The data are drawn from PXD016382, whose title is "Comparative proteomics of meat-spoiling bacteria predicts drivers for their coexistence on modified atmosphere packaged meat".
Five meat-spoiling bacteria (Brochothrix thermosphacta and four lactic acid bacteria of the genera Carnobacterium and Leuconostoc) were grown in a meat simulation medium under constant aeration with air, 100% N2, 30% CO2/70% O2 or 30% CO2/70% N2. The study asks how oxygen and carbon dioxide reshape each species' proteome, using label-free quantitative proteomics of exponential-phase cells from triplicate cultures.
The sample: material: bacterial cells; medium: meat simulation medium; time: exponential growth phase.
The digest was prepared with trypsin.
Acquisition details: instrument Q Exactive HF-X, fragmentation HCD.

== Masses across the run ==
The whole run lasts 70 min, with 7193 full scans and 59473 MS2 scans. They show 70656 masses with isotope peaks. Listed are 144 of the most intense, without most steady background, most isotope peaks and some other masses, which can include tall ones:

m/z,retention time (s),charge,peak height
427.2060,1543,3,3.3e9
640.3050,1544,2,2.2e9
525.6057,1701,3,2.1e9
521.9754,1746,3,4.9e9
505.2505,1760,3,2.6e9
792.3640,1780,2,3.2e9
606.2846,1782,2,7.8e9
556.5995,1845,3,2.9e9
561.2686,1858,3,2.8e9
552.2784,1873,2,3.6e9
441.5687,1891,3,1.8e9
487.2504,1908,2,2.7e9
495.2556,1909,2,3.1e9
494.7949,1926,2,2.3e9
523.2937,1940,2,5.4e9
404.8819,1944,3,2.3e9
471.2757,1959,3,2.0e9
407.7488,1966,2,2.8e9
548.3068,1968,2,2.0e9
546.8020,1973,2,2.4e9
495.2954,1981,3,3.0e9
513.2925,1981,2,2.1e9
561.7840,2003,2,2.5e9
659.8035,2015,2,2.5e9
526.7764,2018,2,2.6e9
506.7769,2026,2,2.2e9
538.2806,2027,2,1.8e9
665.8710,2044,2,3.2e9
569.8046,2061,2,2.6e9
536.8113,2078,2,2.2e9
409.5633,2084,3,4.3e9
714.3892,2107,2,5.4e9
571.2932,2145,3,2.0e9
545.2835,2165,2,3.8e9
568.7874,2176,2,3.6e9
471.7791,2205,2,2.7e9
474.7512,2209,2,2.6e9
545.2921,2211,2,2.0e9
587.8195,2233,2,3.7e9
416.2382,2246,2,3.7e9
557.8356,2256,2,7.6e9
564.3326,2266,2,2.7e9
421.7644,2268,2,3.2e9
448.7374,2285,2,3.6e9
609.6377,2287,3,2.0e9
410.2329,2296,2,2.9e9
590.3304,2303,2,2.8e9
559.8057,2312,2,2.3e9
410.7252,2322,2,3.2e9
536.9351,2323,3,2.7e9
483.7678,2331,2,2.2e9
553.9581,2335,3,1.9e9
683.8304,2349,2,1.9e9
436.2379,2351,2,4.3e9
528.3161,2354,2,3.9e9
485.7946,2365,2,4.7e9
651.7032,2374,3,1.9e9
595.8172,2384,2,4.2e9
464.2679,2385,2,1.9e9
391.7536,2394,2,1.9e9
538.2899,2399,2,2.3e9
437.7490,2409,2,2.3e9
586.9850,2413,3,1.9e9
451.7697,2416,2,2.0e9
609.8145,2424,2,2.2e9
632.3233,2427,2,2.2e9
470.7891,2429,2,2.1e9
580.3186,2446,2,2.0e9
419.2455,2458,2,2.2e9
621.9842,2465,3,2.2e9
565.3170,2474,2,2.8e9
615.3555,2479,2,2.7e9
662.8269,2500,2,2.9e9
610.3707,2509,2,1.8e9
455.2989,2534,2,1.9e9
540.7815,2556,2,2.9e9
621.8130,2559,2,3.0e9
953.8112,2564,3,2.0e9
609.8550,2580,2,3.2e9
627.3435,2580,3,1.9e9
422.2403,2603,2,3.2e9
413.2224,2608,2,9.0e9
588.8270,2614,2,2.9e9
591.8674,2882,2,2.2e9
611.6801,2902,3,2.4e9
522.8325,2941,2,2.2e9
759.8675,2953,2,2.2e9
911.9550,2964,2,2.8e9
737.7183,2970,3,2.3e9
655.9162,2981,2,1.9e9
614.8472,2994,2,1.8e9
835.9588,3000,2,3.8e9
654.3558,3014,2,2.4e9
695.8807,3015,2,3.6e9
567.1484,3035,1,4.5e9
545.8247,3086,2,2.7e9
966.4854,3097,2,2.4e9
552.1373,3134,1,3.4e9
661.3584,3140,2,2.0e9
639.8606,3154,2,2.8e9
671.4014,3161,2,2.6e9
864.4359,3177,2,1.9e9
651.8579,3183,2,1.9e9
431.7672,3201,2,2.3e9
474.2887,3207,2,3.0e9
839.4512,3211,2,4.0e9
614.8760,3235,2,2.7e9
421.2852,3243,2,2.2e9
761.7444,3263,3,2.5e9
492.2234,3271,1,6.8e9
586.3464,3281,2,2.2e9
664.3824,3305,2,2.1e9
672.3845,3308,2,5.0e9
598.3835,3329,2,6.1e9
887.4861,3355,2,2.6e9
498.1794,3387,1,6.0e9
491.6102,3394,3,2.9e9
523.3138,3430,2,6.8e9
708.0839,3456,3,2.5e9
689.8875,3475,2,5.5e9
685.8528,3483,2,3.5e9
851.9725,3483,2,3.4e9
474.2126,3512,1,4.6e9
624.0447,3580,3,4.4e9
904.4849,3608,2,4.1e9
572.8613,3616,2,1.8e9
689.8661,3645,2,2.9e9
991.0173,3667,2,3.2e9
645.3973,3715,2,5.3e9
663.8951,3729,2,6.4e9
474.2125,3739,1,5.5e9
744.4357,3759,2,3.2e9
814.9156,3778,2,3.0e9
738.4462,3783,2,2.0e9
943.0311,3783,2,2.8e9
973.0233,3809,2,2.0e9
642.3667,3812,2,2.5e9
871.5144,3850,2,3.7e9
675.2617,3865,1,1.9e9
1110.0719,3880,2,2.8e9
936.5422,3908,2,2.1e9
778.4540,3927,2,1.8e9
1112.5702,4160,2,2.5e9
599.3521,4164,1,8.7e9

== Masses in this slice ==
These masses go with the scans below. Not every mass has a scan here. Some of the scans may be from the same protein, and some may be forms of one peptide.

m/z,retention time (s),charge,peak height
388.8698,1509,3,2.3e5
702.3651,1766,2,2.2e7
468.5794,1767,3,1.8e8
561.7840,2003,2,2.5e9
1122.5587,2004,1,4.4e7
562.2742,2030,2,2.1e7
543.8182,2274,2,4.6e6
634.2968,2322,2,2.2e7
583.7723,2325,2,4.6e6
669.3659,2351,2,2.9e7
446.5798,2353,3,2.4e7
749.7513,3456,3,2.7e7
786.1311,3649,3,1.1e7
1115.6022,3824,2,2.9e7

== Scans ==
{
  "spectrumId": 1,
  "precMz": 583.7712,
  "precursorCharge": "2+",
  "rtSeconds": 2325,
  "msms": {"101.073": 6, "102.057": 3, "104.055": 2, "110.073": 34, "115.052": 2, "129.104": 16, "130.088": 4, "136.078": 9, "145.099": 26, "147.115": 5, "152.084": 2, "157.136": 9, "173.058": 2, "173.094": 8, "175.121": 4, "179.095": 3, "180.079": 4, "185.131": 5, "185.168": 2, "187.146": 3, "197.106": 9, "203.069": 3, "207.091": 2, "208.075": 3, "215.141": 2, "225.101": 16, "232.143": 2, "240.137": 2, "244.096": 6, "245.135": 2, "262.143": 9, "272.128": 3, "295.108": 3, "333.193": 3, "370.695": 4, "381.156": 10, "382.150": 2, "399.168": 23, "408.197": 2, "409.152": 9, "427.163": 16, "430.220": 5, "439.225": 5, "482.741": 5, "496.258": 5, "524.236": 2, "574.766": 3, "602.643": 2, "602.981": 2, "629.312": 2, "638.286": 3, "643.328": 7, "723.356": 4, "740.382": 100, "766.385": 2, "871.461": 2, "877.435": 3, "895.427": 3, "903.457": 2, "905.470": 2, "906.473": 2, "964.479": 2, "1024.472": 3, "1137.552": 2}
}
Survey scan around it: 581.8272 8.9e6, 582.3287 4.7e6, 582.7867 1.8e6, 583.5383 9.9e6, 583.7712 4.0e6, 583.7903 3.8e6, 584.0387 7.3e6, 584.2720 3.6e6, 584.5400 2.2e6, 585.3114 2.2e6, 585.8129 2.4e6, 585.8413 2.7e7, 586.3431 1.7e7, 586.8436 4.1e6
Fragment annotation: 110.073: H immonium; 136.078: Y immonium; 175.121: y1+; 197.106: int SH-CO; 203.069: b2+; 207.091: int SH-H2O; 225.101: int SH; 232.143: y2+; 333.193: y3+; 370.695: y6++; 399.168: a4+; 408.197: int PFY; 409.152: b4-H2O+; 427.163: b4+; 430.220: y7-H2O++; 439.225: y7++; 482.741: y8++; 496.258: y4+; 574.766: parent-H2O++; 643.328: y5+; 723.356: y6-NH3+; 740.382: y6+; 877.435: y7+; 964.479: y8+
Candidates, best first: {"SDSHPFYTGR": 0.99}

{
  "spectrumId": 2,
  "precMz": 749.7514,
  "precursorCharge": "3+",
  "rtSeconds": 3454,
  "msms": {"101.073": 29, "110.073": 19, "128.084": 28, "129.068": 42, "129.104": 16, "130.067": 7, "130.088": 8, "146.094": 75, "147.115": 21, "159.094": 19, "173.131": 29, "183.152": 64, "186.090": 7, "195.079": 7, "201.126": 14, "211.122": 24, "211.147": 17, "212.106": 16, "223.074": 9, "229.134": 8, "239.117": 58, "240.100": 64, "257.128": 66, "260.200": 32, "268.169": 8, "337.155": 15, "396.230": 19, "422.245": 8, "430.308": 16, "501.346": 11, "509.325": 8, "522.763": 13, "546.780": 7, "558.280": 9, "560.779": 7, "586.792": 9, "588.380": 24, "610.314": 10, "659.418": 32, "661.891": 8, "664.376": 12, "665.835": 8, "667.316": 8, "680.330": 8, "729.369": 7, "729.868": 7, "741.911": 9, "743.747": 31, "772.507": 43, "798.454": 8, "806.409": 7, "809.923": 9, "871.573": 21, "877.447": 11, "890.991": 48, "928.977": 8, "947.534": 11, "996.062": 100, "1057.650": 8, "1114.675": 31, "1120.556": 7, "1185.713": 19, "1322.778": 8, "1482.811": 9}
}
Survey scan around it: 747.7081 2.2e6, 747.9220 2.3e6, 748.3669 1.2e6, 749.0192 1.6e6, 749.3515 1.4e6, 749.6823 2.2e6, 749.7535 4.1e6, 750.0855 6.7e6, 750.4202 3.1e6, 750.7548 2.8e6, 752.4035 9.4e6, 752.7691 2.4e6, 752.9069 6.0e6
Fragment annotation: 101.073: a1+; 110.073: H immonium; 129.068: int AG; 129.104: y1-H2O+; 130.088: y1-NH3+; 147.115: y1+; 159.094: W immonium; 183.152: int PI-CO; 186.090: int GQ; 211.147: int PI; 229.134: a2+; 239.117: b2-H2O+; 240.100: b2-NH3+; 257.128: b2+; 260.200: y2+; 268.169: int PIG; 337.155: b3-NH3+; 396.230: int QPIG; 430.308: y4+; 501.346: y5+; 522.763: b9-H2O++; 558.280: b10-H2O++; 586.792: b11-H2O++; 588.380: y6+; 659.418: y7+; 661.891: y13++; 664.376: y19+++; 680.330: b12-NH3++; 729.369: b13-H2O++; 729.868: b13-H2O++ isotope; 741.911: y14++; 743.747: parent-H2O+++; 772.507: y8+; 798.454: y15++; 871.573: y9+; 890.991: y17++; 928.977: b18-H2O++; 947.534: y18++; 996.062: y19++; 1057.650: y10+; 1114.675: y11+; 1185.713: y12+; 1322.778: y13+; 1482.811: y14+
Candidates, best first: {"QQPIGQIC(cam)HAGWVLASAGILK": 0.99}

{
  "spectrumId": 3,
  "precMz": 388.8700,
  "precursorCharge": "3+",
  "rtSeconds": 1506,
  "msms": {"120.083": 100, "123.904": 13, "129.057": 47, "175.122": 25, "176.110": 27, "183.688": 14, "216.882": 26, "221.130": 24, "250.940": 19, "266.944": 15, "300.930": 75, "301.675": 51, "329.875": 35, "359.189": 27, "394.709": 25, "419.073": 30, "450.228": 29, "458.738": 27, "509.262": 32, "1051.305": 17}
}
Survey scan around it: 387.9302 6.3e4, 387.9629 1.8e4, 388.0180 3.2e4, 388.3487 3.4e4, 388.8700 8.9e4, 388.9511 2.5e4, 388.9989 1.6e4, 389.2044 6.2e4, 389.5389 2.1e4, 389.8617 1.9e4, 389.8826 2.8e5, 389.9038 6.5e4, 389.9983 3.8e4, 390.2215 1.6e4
Fragment annotation: 120.083: F immonium; 175.122: y1+; 221.130: a2+; 301.675: y5++; 359.189: y6++; 394.709: y7++; 450.228: y8-NH3++; 458.738: y8++; 509.262: y9++
Candidates, best first: {"FTQADGRVDR": 0.99}

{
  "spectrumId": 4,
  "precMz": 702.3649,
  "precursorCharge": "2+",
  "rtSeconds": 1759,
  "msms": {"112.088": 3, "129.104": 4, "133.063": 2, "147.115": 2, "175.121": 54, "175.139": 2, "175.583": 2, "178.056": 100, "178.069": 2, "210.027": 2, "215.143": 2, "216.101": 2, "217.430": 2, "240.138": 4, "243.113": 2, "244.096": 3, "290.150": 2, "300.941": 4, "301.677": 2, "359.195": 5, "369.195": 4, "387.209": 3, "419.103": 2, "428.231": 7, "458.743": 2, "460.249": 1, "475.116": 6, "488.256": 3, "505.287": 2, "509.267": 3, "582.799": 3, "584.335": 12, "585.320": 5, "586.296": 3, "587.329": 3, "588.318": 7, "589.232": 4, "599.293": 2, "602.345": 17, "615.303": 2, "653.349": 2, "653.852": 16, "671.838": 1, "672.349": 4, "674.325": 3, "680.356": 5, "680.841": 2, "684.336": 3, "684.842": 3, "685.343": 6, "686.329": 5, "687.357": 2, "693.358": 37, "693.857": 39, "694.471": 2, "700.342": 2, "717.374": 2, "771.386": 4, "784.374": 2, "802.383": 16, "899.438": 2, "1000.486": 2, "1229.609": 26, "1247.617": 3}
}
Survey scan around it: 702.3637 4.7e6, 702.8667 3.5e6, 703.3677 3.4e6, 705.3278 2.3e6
Compared with scan 3, this peptide measures about 239.13 Da heavier. The peaks in common include scan 3's y1+, y8++ and y9++.
Fragment annotation: 112.088: R-NH3 immonium; 175.121: y1+; 240.138: b2+; 244.096: int ADG; 290.150: y2+; 369.195: b3-H2O+; 387.209: b3+; 428.231: int DGRV; 458.743: y8++; 488.256: b4+; 505.287: int KFTQ; 509.267: y9++; 582.799: y10++; 584.335: y5-H2O+; 585.320: y5-NH3+; 599.293: b5-NH3+; 602.345: y5+; 615.303: b11++; 687.357: b6+; 693.358: parent-H2O++; 693.857: parent-NH3++; 700.342: y6-NH3+; 717.374: y6+; 771.386: y7-NH3+; 784.374: b7-H2O+; 802.383: b7+; 899.438: y8-NH3+; 1000.486: y9-NH3+; 1229.609: b11+
Candidates, best first: {"(pyro)-QKFTQADGRVDR": 0.99}

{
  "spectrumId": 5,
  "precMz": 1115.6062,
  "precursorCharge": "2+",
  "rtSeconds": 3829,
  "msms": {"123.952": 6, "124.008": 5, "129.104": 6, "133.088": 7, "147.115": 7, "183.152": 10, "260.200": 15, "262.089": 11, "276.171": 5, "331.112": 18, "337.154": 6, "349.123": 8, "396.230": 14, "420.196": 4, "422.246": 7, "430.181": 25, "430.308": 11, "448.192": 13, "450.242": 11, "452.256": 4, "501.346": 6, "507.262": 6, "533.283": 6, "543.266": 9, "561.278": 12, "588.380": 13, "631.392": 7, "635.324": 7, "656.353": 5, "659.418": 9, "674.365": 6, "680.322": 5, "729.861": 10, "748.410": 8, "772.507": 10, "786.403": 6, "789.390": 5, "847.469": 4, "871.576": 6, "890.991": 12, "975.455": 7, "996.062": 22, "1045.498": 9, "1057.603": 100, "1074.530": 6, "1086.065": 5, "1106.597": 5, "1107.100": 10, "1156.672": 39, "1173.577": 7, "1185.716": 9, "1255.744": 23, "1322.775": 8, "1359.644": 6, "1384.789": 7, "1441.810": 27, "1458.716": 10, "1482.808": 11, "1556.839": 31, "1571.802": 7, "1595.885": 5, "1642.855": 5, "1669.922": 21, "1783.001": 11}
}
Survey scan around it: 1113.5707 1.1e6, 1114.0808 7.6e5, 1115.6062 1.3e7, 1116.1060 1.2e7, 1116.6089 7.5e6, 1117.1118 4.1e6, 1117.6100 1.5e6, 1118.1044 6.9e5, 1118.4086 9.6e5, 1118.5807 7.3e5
Relative to scan 2, this peptide measures about 17.03 Da lighter. Shared peaks include that scan's y7+, y8+, y9+, y12+, y13+, y14+, y17++ and y19++.
Fragment annotation: 129.104: y1-H2O+; 147.115: y1+; 260.200: y2+; 337.154: b3+; 396.230: int QPIG; 422.246: a4+; 430.308: y4+; 450.242: b4+; 501.346: y5+; 507.262: b5+; 588.380: y6+; 635.324: b6+; 659.418: y7+; 680.322: b12++; 729.861: b13++; 748.410: b7+; 772.507: y8+; 786.403: b14++; 871.576: y9+; 890.991: y17++; 996.062: y19++; 1045.498: b9+; 1106.597: parent-H2O++; 1107.100: parent-NH3++; 1185.716: y12+; 1322.775: y13+; 1359.644: b12+; 1458.716: b13+; 1482.808: y14+; 1571.802: b14+; 1595.885: y15+
Candidates, best first: {"(pyro)-QQPIGQIC(cam)HAGWVLASAGILK": 0.99}
Probable second peptide in the scan: C(cam)TSVLLDGEVVPLTDELLTR (2+), giving 262.089: b2+; 276.171: y2+; 349.123: b3+; 448.192: b4+; 561.278: b5+; 674.365: b6+; 789.390: b7+; 847.469: y7+; 975.455: b9+; 1057.603: y9+; 1074.530: b10+; 1156.672: y10+; 1255.744: y11+; 1384.789: y12+; 1441.810: y13+; 1556.839: y14+; 1669.922: y15+; 1783.001: y16+

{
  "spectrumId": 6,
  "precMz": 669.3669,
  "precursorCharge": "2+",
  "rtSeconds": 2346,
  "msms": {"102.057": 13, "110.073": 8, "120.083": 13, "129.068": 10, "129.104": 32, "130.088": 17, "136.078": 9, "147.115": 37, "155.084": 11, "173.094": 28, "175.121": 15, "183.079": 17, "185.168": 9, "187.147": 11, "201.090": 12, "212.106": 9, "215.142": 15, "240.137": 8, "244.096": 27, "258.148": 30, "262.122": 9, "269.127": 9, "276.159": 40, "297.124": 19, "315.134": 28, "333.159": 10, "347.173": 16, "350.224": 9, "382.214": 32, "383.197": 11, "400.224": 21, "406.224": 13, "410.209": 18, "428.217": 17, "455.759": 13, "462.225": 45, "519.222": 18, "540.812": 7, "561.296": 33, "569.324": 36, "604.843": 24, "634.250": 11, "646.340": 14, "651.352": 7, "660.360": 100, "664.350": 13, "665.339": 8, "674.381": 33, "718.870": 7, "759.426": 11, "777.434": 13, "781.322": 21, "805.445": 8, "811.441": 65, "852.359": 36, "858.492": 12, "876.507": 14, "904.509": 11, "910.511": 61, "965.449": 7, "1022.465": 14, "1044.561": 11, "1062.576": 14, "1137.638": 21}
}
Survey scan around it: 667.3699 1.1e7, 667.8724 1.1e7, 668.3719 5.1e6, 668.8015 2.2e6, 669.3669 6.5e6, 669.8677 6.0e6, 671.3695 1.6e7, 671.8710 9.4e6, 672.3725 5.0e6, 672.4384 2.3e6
Fragment annotation: 102.057: a1+; 110.073: H immonium; 129.104: y1-H2O+; 130.088: y1-NH3+; 147.115: y1+; 173.094: a2+; 183.079: b2-H2O+; 201.090: b2+; 258.148: y2-H2O+; 276.159: y2+; 297.124: b4-H2O+; 315.134: b4+; 350.224: int IVH; 400.224: a5+; 406.224: y7++; 410.209: b5-H2O+; 428.217: b5+; 455.759: y8++; 462.225: y4+; 540.812: y10++; 561.296: y5+; 569.324: y11++; 604.843: y12++; 646.340: b7-H2O+; 660.360: parent-H2O++; 664.350: b7+; 674.381: y6+; 759.426: b8-H2O+; 777.434: b8+; 811.441: y7+; 858.492: b9-H2O+; 876.507: b9+; 910.511: y8+; 1044.561: b11-H2O+; 1062.576: b11+; 1137.638: y11+
Candidates, best first: {"EAGGIVHLVGEEK": 0.99}
Probable second peptide in the scan: GADAGLAFDGDGDR (2+), giving 129.068: b2+; 175.121: y1+; 244.096: b3+; 347.173: y3+; 519.222: y5+; 634.250: y6+; 781.322: y7+; 852.359: y8+; 965.449: y9+; 1022.465: y10+

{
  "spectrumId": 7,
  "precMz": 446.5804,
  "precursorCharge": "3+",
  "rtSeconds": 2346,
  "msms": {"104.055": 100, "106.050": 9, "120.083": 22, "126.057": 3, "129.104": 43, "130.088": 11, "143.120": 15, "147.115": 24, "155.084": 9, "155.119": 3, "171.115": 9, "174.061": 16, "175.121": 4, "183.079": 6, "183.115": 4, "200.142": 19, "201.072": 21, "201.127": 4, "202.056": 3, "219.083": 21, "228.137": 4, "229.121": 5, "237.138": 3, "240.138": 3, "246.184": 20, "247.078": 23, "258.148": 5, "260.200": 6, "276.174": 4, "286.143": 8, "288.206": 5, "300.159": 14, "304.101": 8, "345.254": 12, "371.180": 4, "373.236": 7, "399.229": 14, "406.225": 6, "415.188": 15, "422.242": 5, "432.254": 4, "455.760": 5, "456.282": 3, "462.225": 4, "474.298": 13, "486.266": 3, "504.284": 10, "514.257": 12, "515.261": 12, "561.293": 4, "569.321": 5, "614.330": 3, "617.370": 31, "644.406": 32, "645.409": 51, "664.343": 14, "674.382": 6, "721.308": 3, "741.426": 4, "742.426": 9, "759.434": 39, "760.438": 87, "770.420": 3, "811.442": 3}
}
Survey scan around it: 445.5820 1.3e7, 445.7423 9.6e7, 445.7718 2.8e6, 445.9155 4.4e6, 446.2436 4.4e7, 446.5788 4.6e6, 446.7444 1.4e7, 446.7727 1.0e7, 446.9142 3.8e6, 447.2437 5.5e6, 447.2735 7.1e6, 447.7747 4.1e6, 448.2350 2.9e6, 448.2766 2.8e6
Same neutral mass as scan 6, in a different charge state and at about the same time. The peaks in common include that scan's y1+, y4+, y5+, y6+, y7+, y7++, y8++ and y11++.
Fragment annotation: 129.104: y1-H2O+; 130.088: y1-NH3+; 147.115: y1+; 183.079: b2-H2O+; 258.148: y2-H2O+; 406.225: y7++; 455.760: y8++; 462.225: y4+; 561.293: y5+; 569.321: y11++; 674.382: y6+; 811.442: y7+
Candidates, best first: {"EAGGIVHLVGEEK": 0.90}

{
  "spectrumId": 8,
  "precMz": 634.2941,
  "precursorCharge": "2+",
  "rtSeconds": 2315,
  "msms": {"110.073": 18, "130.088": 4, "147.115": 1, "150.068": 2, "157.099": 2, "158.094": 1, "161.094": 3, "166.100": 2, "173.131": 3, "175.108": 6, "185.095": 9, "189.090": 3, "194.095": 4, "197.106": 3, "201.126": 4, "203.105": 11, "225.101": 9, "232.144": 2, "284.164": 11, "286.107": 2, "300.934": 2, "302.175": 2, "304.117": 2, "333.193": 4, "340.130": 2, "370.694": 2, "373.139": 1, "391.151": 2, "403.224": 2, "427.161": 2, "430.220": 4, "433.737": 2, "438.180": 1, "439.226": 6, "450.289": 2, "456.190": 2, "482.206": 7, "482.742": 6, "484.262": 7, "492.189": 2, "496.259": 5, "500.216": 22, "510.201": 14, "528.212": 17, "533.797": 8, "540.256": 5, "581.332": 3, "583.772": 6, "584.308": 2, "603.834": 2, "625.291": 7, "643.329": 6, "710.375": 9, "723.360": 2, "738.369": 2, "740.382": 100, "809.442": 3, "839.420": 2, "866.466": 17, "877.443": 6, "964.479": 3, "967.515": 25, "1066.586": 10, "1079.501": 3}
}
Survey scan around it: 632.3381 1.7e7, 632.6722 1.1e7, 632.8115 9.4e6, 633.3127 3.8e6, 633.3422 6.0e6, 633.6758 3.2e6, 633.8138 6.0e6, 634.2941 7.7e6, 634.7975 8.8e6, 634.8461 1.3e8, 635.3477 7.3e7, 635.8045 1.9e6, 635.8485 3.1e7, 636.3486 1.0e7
Relative to scan 1, the neutral mass is about 101.05 Da heavier. Recurring here: scan 1's y4+, y5+, y6+, y6++, y7+, y7++, y8+ and y8++. Shifted by that mass: that scan's b2+ to 304.117 (b3+ here), b4+ to 528.212 (b5+ here).
Fragment annotation: 110.073: H immonium; 158.094: y1-NH3+; 161.094: a2+; 189.090: b2+; 197.106: int SH-CO; 225.101: int SH; 232.144: y2+; 286.107: b3-H2O+; 304.117: b3+; 333.193: y3+; 340.130: int DSH; 370.694: y6++; 373.139: b4-H2O+; 391.151: b4+; 427.161: int SDSH; 430.220: y7-H2O++; 439.226: y7++; 482.742: y8++; 496.259: y4+; 500.216: a5+; 510.201: b5-H2O+; 528.212: b5+; 540.256: y9++; 583.772: y10++; 625.291: parent-H2O++; 643.329: y5+; 723.360: y6-NH3+; 740.382: y6+; 877.443: y7+; 964.479: y8+; 1079.501: y9+
Candidates, best first: {"TSDSHPFYTGR": 0.99}

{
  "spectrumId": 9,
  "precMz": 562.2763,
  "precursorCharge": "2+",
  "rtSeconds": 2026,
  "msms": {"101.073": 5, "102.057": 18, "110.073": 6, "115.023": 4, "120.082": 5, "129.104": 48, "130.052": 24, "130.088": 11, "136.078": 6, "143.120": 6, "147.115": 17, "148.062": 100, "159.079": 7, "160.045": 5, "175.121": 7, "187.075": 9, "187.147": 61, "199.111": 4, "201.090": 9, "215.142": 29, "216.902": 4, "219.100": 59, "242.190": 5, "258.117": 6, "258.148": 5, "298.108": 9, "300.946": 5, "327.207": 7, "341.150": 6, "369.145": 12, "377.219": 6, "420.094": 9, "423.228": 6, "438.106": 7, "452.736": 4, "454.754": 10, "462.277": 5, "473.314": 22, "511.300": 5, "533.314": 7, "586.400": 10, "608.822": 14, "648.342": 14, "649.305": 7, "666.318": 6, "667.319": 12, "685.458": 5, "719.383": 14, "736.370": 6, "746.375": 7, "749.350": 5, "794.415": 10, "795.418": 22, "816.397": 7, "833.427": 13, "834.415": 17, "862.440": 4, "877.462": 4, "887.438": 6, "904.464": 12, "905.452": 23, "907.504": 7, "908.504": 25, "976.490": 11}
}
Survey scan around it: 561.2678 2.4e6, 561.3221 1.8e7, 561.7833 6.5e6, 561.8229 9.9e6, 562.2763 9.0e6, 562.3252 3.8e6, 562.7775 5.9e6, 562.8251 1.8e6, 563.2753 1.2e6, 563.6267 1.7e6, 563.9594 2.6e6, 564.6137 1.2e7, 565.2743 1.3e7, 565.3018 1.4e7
Fragment annotation: 102.057: E immonium; 130.052: y1-H2O+; 136.078: Y immonium; 148.062: y1+; 201.090: y2-H2O+; 219.100: y2+; 462.277: b4+; 533.314: b5+; 648.342: b6+; 719.383: b7+; 816.397: b8-H2O+; 834.415: b8+; 887.438: b9-H2O+; 905.452: b9+; 976.490: b10+
Candidates, best first: {"KYGLADAN(deam)AAE": 0.85, "KYGLADANAAE selected as M+1": 0.10}
The extra dalton could be deamidation or an isotope peak.

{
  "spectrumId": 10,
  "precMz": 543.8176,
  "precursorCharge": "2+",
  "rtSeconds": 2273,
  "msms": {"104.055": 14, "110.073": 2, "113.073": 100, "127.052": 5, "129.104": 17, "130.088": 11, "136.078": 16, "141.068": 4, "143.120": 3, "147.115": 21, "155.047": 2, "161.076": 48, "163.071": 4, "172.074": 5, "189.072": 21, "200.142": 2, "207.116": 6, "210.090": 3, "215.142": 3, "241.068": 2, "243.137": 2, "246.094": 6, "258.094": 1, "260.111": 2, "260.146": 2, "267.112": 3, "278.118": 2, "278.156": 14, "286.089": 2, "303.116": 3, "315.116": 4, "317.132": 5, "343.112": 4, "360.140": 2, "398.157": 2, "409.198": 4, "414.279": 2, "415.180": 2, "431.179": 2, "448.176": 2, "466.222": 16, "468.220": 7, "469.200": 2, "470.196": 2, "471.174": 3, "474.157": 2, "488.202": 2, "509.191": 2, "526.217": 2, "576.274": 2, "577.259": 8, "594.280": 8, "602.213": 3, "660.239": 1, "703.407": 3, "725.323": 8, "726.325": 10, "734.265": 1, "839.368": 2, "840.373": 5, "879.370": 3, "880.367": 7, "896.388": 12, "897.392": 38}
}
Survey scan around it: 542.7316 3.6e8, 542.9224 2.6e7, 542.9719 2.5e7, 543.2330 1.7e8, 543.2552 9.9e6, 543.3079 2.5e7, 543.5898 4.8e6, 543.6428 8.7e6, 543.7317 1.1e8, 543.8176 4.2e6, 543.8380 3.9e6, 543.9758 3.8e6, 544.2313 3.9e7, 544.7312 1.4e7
Fragment annotation: 130.088: y1-NH3+; 143.120: a2+; 147.115: y1+; 414.279: y4+; 703.407: y7+
Candidates, best first: {"GINVTSTPGIK": 0.85, "something else": 0.15}

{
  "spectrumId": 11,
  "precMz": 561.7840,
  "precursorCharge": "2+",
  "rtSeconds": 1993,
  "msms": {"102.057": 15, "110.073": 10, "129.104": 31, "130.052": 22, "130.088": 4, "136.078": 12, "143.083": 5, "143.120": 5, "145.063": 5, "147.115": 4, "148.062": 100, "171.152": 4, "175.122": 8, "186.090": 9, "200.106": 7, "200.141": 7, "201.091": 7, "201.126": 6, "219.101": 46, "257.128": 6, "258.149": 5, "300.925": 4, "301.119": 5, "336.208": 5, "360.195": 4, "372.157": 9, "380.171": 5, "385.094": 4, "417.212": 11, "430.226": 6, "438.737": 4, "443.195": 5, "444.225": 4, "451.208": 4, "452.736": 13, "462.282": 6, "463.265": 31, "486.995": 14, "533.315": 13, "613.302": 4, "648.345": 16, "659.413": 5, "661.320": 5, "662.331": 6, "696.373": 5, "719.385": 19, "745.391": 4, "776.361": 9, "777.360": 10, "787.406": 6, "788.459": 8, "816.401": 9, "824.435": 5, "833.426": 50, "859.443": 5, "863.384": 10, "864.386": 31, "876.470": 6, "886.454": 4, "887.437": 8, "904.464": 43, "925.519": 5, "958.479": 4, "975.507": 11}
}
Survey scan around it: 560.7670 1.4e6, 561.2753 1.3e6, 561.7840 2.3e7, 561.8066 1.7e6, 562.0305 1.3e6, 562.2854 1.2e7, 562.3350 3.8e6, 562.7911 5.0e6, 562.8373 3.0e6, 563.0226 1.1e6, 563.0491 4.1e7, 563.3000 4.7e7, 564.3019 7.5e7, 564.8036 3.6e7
Compared with scan 9, this peptide measures about 0.98 Da lighter. Recurring here: scan 9's b4+, b5+, b6+, b7+, y1+ and y2+. Moved by the same mass: scan 9's b8+ to 833.426, b9+ to 904.464, b10+ to 975.507.
Fragment annotation: 102.057: E immonium; 130.052: y1-H2O+; 136.078: Y immonium; 143.083: int AA; 148.062: y1+; 186.090: int AN; 201.091: y2-H2O+; 219.101: y2+; 257.128: int ANA; 301.119: int DAN; 360.195: b7++; 372.157: int ADAN; 417.212: b8++; 444.225: b9-NH3++; 452.736: b9++; 462.282: b4+; 533.315: b5+; 648.345: b6+; 719.385: b7+; 816.401: b8-NH3+; 833.426: b8+; 876.470: a9+; 886.454: b9-H2O+; 887.437: b9-NH3+; 904.464: b9+; 958.479: b10-NH3+; 975.507: b10+
Candidates, best first: {"KYGLADANAAE": 0.99}

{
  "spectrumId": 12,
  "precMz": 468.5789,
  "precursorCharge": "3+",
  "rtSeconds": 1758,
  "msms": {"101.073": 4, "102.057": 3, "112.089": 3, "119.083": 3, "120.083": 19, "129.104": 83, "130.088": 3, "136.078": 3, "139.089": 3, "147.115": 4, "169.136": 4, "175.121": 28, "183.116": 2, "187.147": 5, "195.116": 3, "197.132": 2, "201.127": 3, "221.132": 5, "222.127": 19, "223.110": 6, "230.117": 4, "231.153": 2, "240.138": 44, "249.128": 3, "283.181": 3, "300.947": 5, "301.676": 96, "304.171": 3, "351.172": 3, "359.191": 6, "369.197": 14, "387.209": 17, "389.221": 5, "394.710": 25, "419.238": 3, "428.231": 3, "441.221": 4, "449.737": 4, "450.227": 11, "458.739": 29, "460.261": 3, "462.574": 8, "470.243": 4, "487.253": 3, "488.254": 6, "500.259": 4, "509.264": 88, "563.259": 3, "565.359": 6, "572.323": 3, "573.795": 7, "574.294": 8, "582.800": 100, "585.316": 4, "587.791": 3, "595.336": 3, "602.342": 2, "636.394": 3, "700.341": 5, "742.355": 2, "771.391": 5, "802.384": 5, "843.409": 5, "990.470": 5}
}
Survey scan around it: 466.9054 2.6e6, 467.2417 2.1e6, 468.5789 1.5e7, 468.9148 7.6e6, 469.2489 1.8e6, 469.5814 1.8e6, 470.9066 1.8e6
The same neutral mass as scan 4, at another charge and at about the same time. Shared peaks include scan 4's b3+, b4+, b7+, y1+, y5+, y8++, y9++ and y10++.
Fragment annotation: 101.073: Q immonium; 112.089: R-NH3 immonium; 120.083: F immonium; 175.121: y1+; 195.116: y3++; 221.132: int FT-CO; 222.127: b2-H2O+; 223.110: b2-NH3+; 230.117: int TQ; 240.138: b2+; 249.128: int FT; 301.676: y5++; 359.191: y6++; 369.197: b3-H2O+; 387.209: b3+; 389.221: y3+; 394.710: y7++; 428.231: int DGRV; 449.737: y8-H2O++; 450.227: y8-NH3++; 458.739: y8++; 460.261: a4+; 462.574: parent-H2O+++; 470.243: b4-H2O+; 488.254: b4+; 500.259: y9-H2O++; 509.264: y9++; 573.795: y10-H2O++; 574.294: y10-H2O++ isotope; 582.800: y10++; 585.316: y5-NH3+; 602.342: y5+; 700.341: y6-NH3+; 771.391: y7-NH3+; 802.384: b7+
Candidates, best first: {"(pyro)-QKFTQADGRVDR": 0.99}

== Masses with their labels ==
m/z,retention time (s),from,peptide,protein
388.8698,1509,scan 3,FTQADGRVDR,rpmE2
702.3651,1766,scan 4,(pyro)-QKFTQADGRVDR,rpmE2
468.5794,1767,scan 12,(pyro)-QKFTQADGRVDR,rpmE2
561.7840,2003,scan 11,KYGLADANAAE,rpmE2
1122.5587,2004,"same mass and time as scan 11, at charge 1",KYGLADANAAE,rpmE2
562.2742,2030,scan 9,KYGLADAN(deam)AAE,rpmE2
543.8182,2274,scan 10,GINVTSTPGIK,Type 1 glutamine amidotransferase (A0AAW8R8W0)
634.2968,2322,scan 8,TSDSHPFYTGR,rpmE2
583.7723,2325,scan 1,SDSHPFYTGR,rpmE2
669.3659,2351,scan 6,EAGGIVHLVGEEK,Type 1 glutamine amidotransferase (A0AAW8R8W0)
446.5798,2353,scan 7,EAGGIVHLVGEEK,Type 1 glutamine amidotransferase (A0AAW8R8W0)
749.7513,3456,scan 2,QQPIGQIC(cam)HAGWVLASAGILK,Type 1 glutamine amidotransferase (A0AAW8R8W0)
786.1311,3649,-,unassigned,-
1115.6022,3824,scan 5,(pyro)-QQPIGQIC(cam)HAGWVLASAGILK,Type 1 glutamine amidotransferase (A0AAW8R8W0)

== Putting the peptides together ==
- Scans 1, 3, 4, 8, 9, 11 and 12: 5 peptides of Large ribosomal subunit protein bL31B (rpmE2, A0A2R7ZVL2). These scans cover residues 51-73 and 77-87 of its 87 residues.
- Scans 2, 5, 6, 7 and 10: 3 peptides of Type 1 glutamine amidotransferase (MX635_05215, A0AAW8R8W0). These scans cover residues 30-42 and 99-130 of its 173 residues.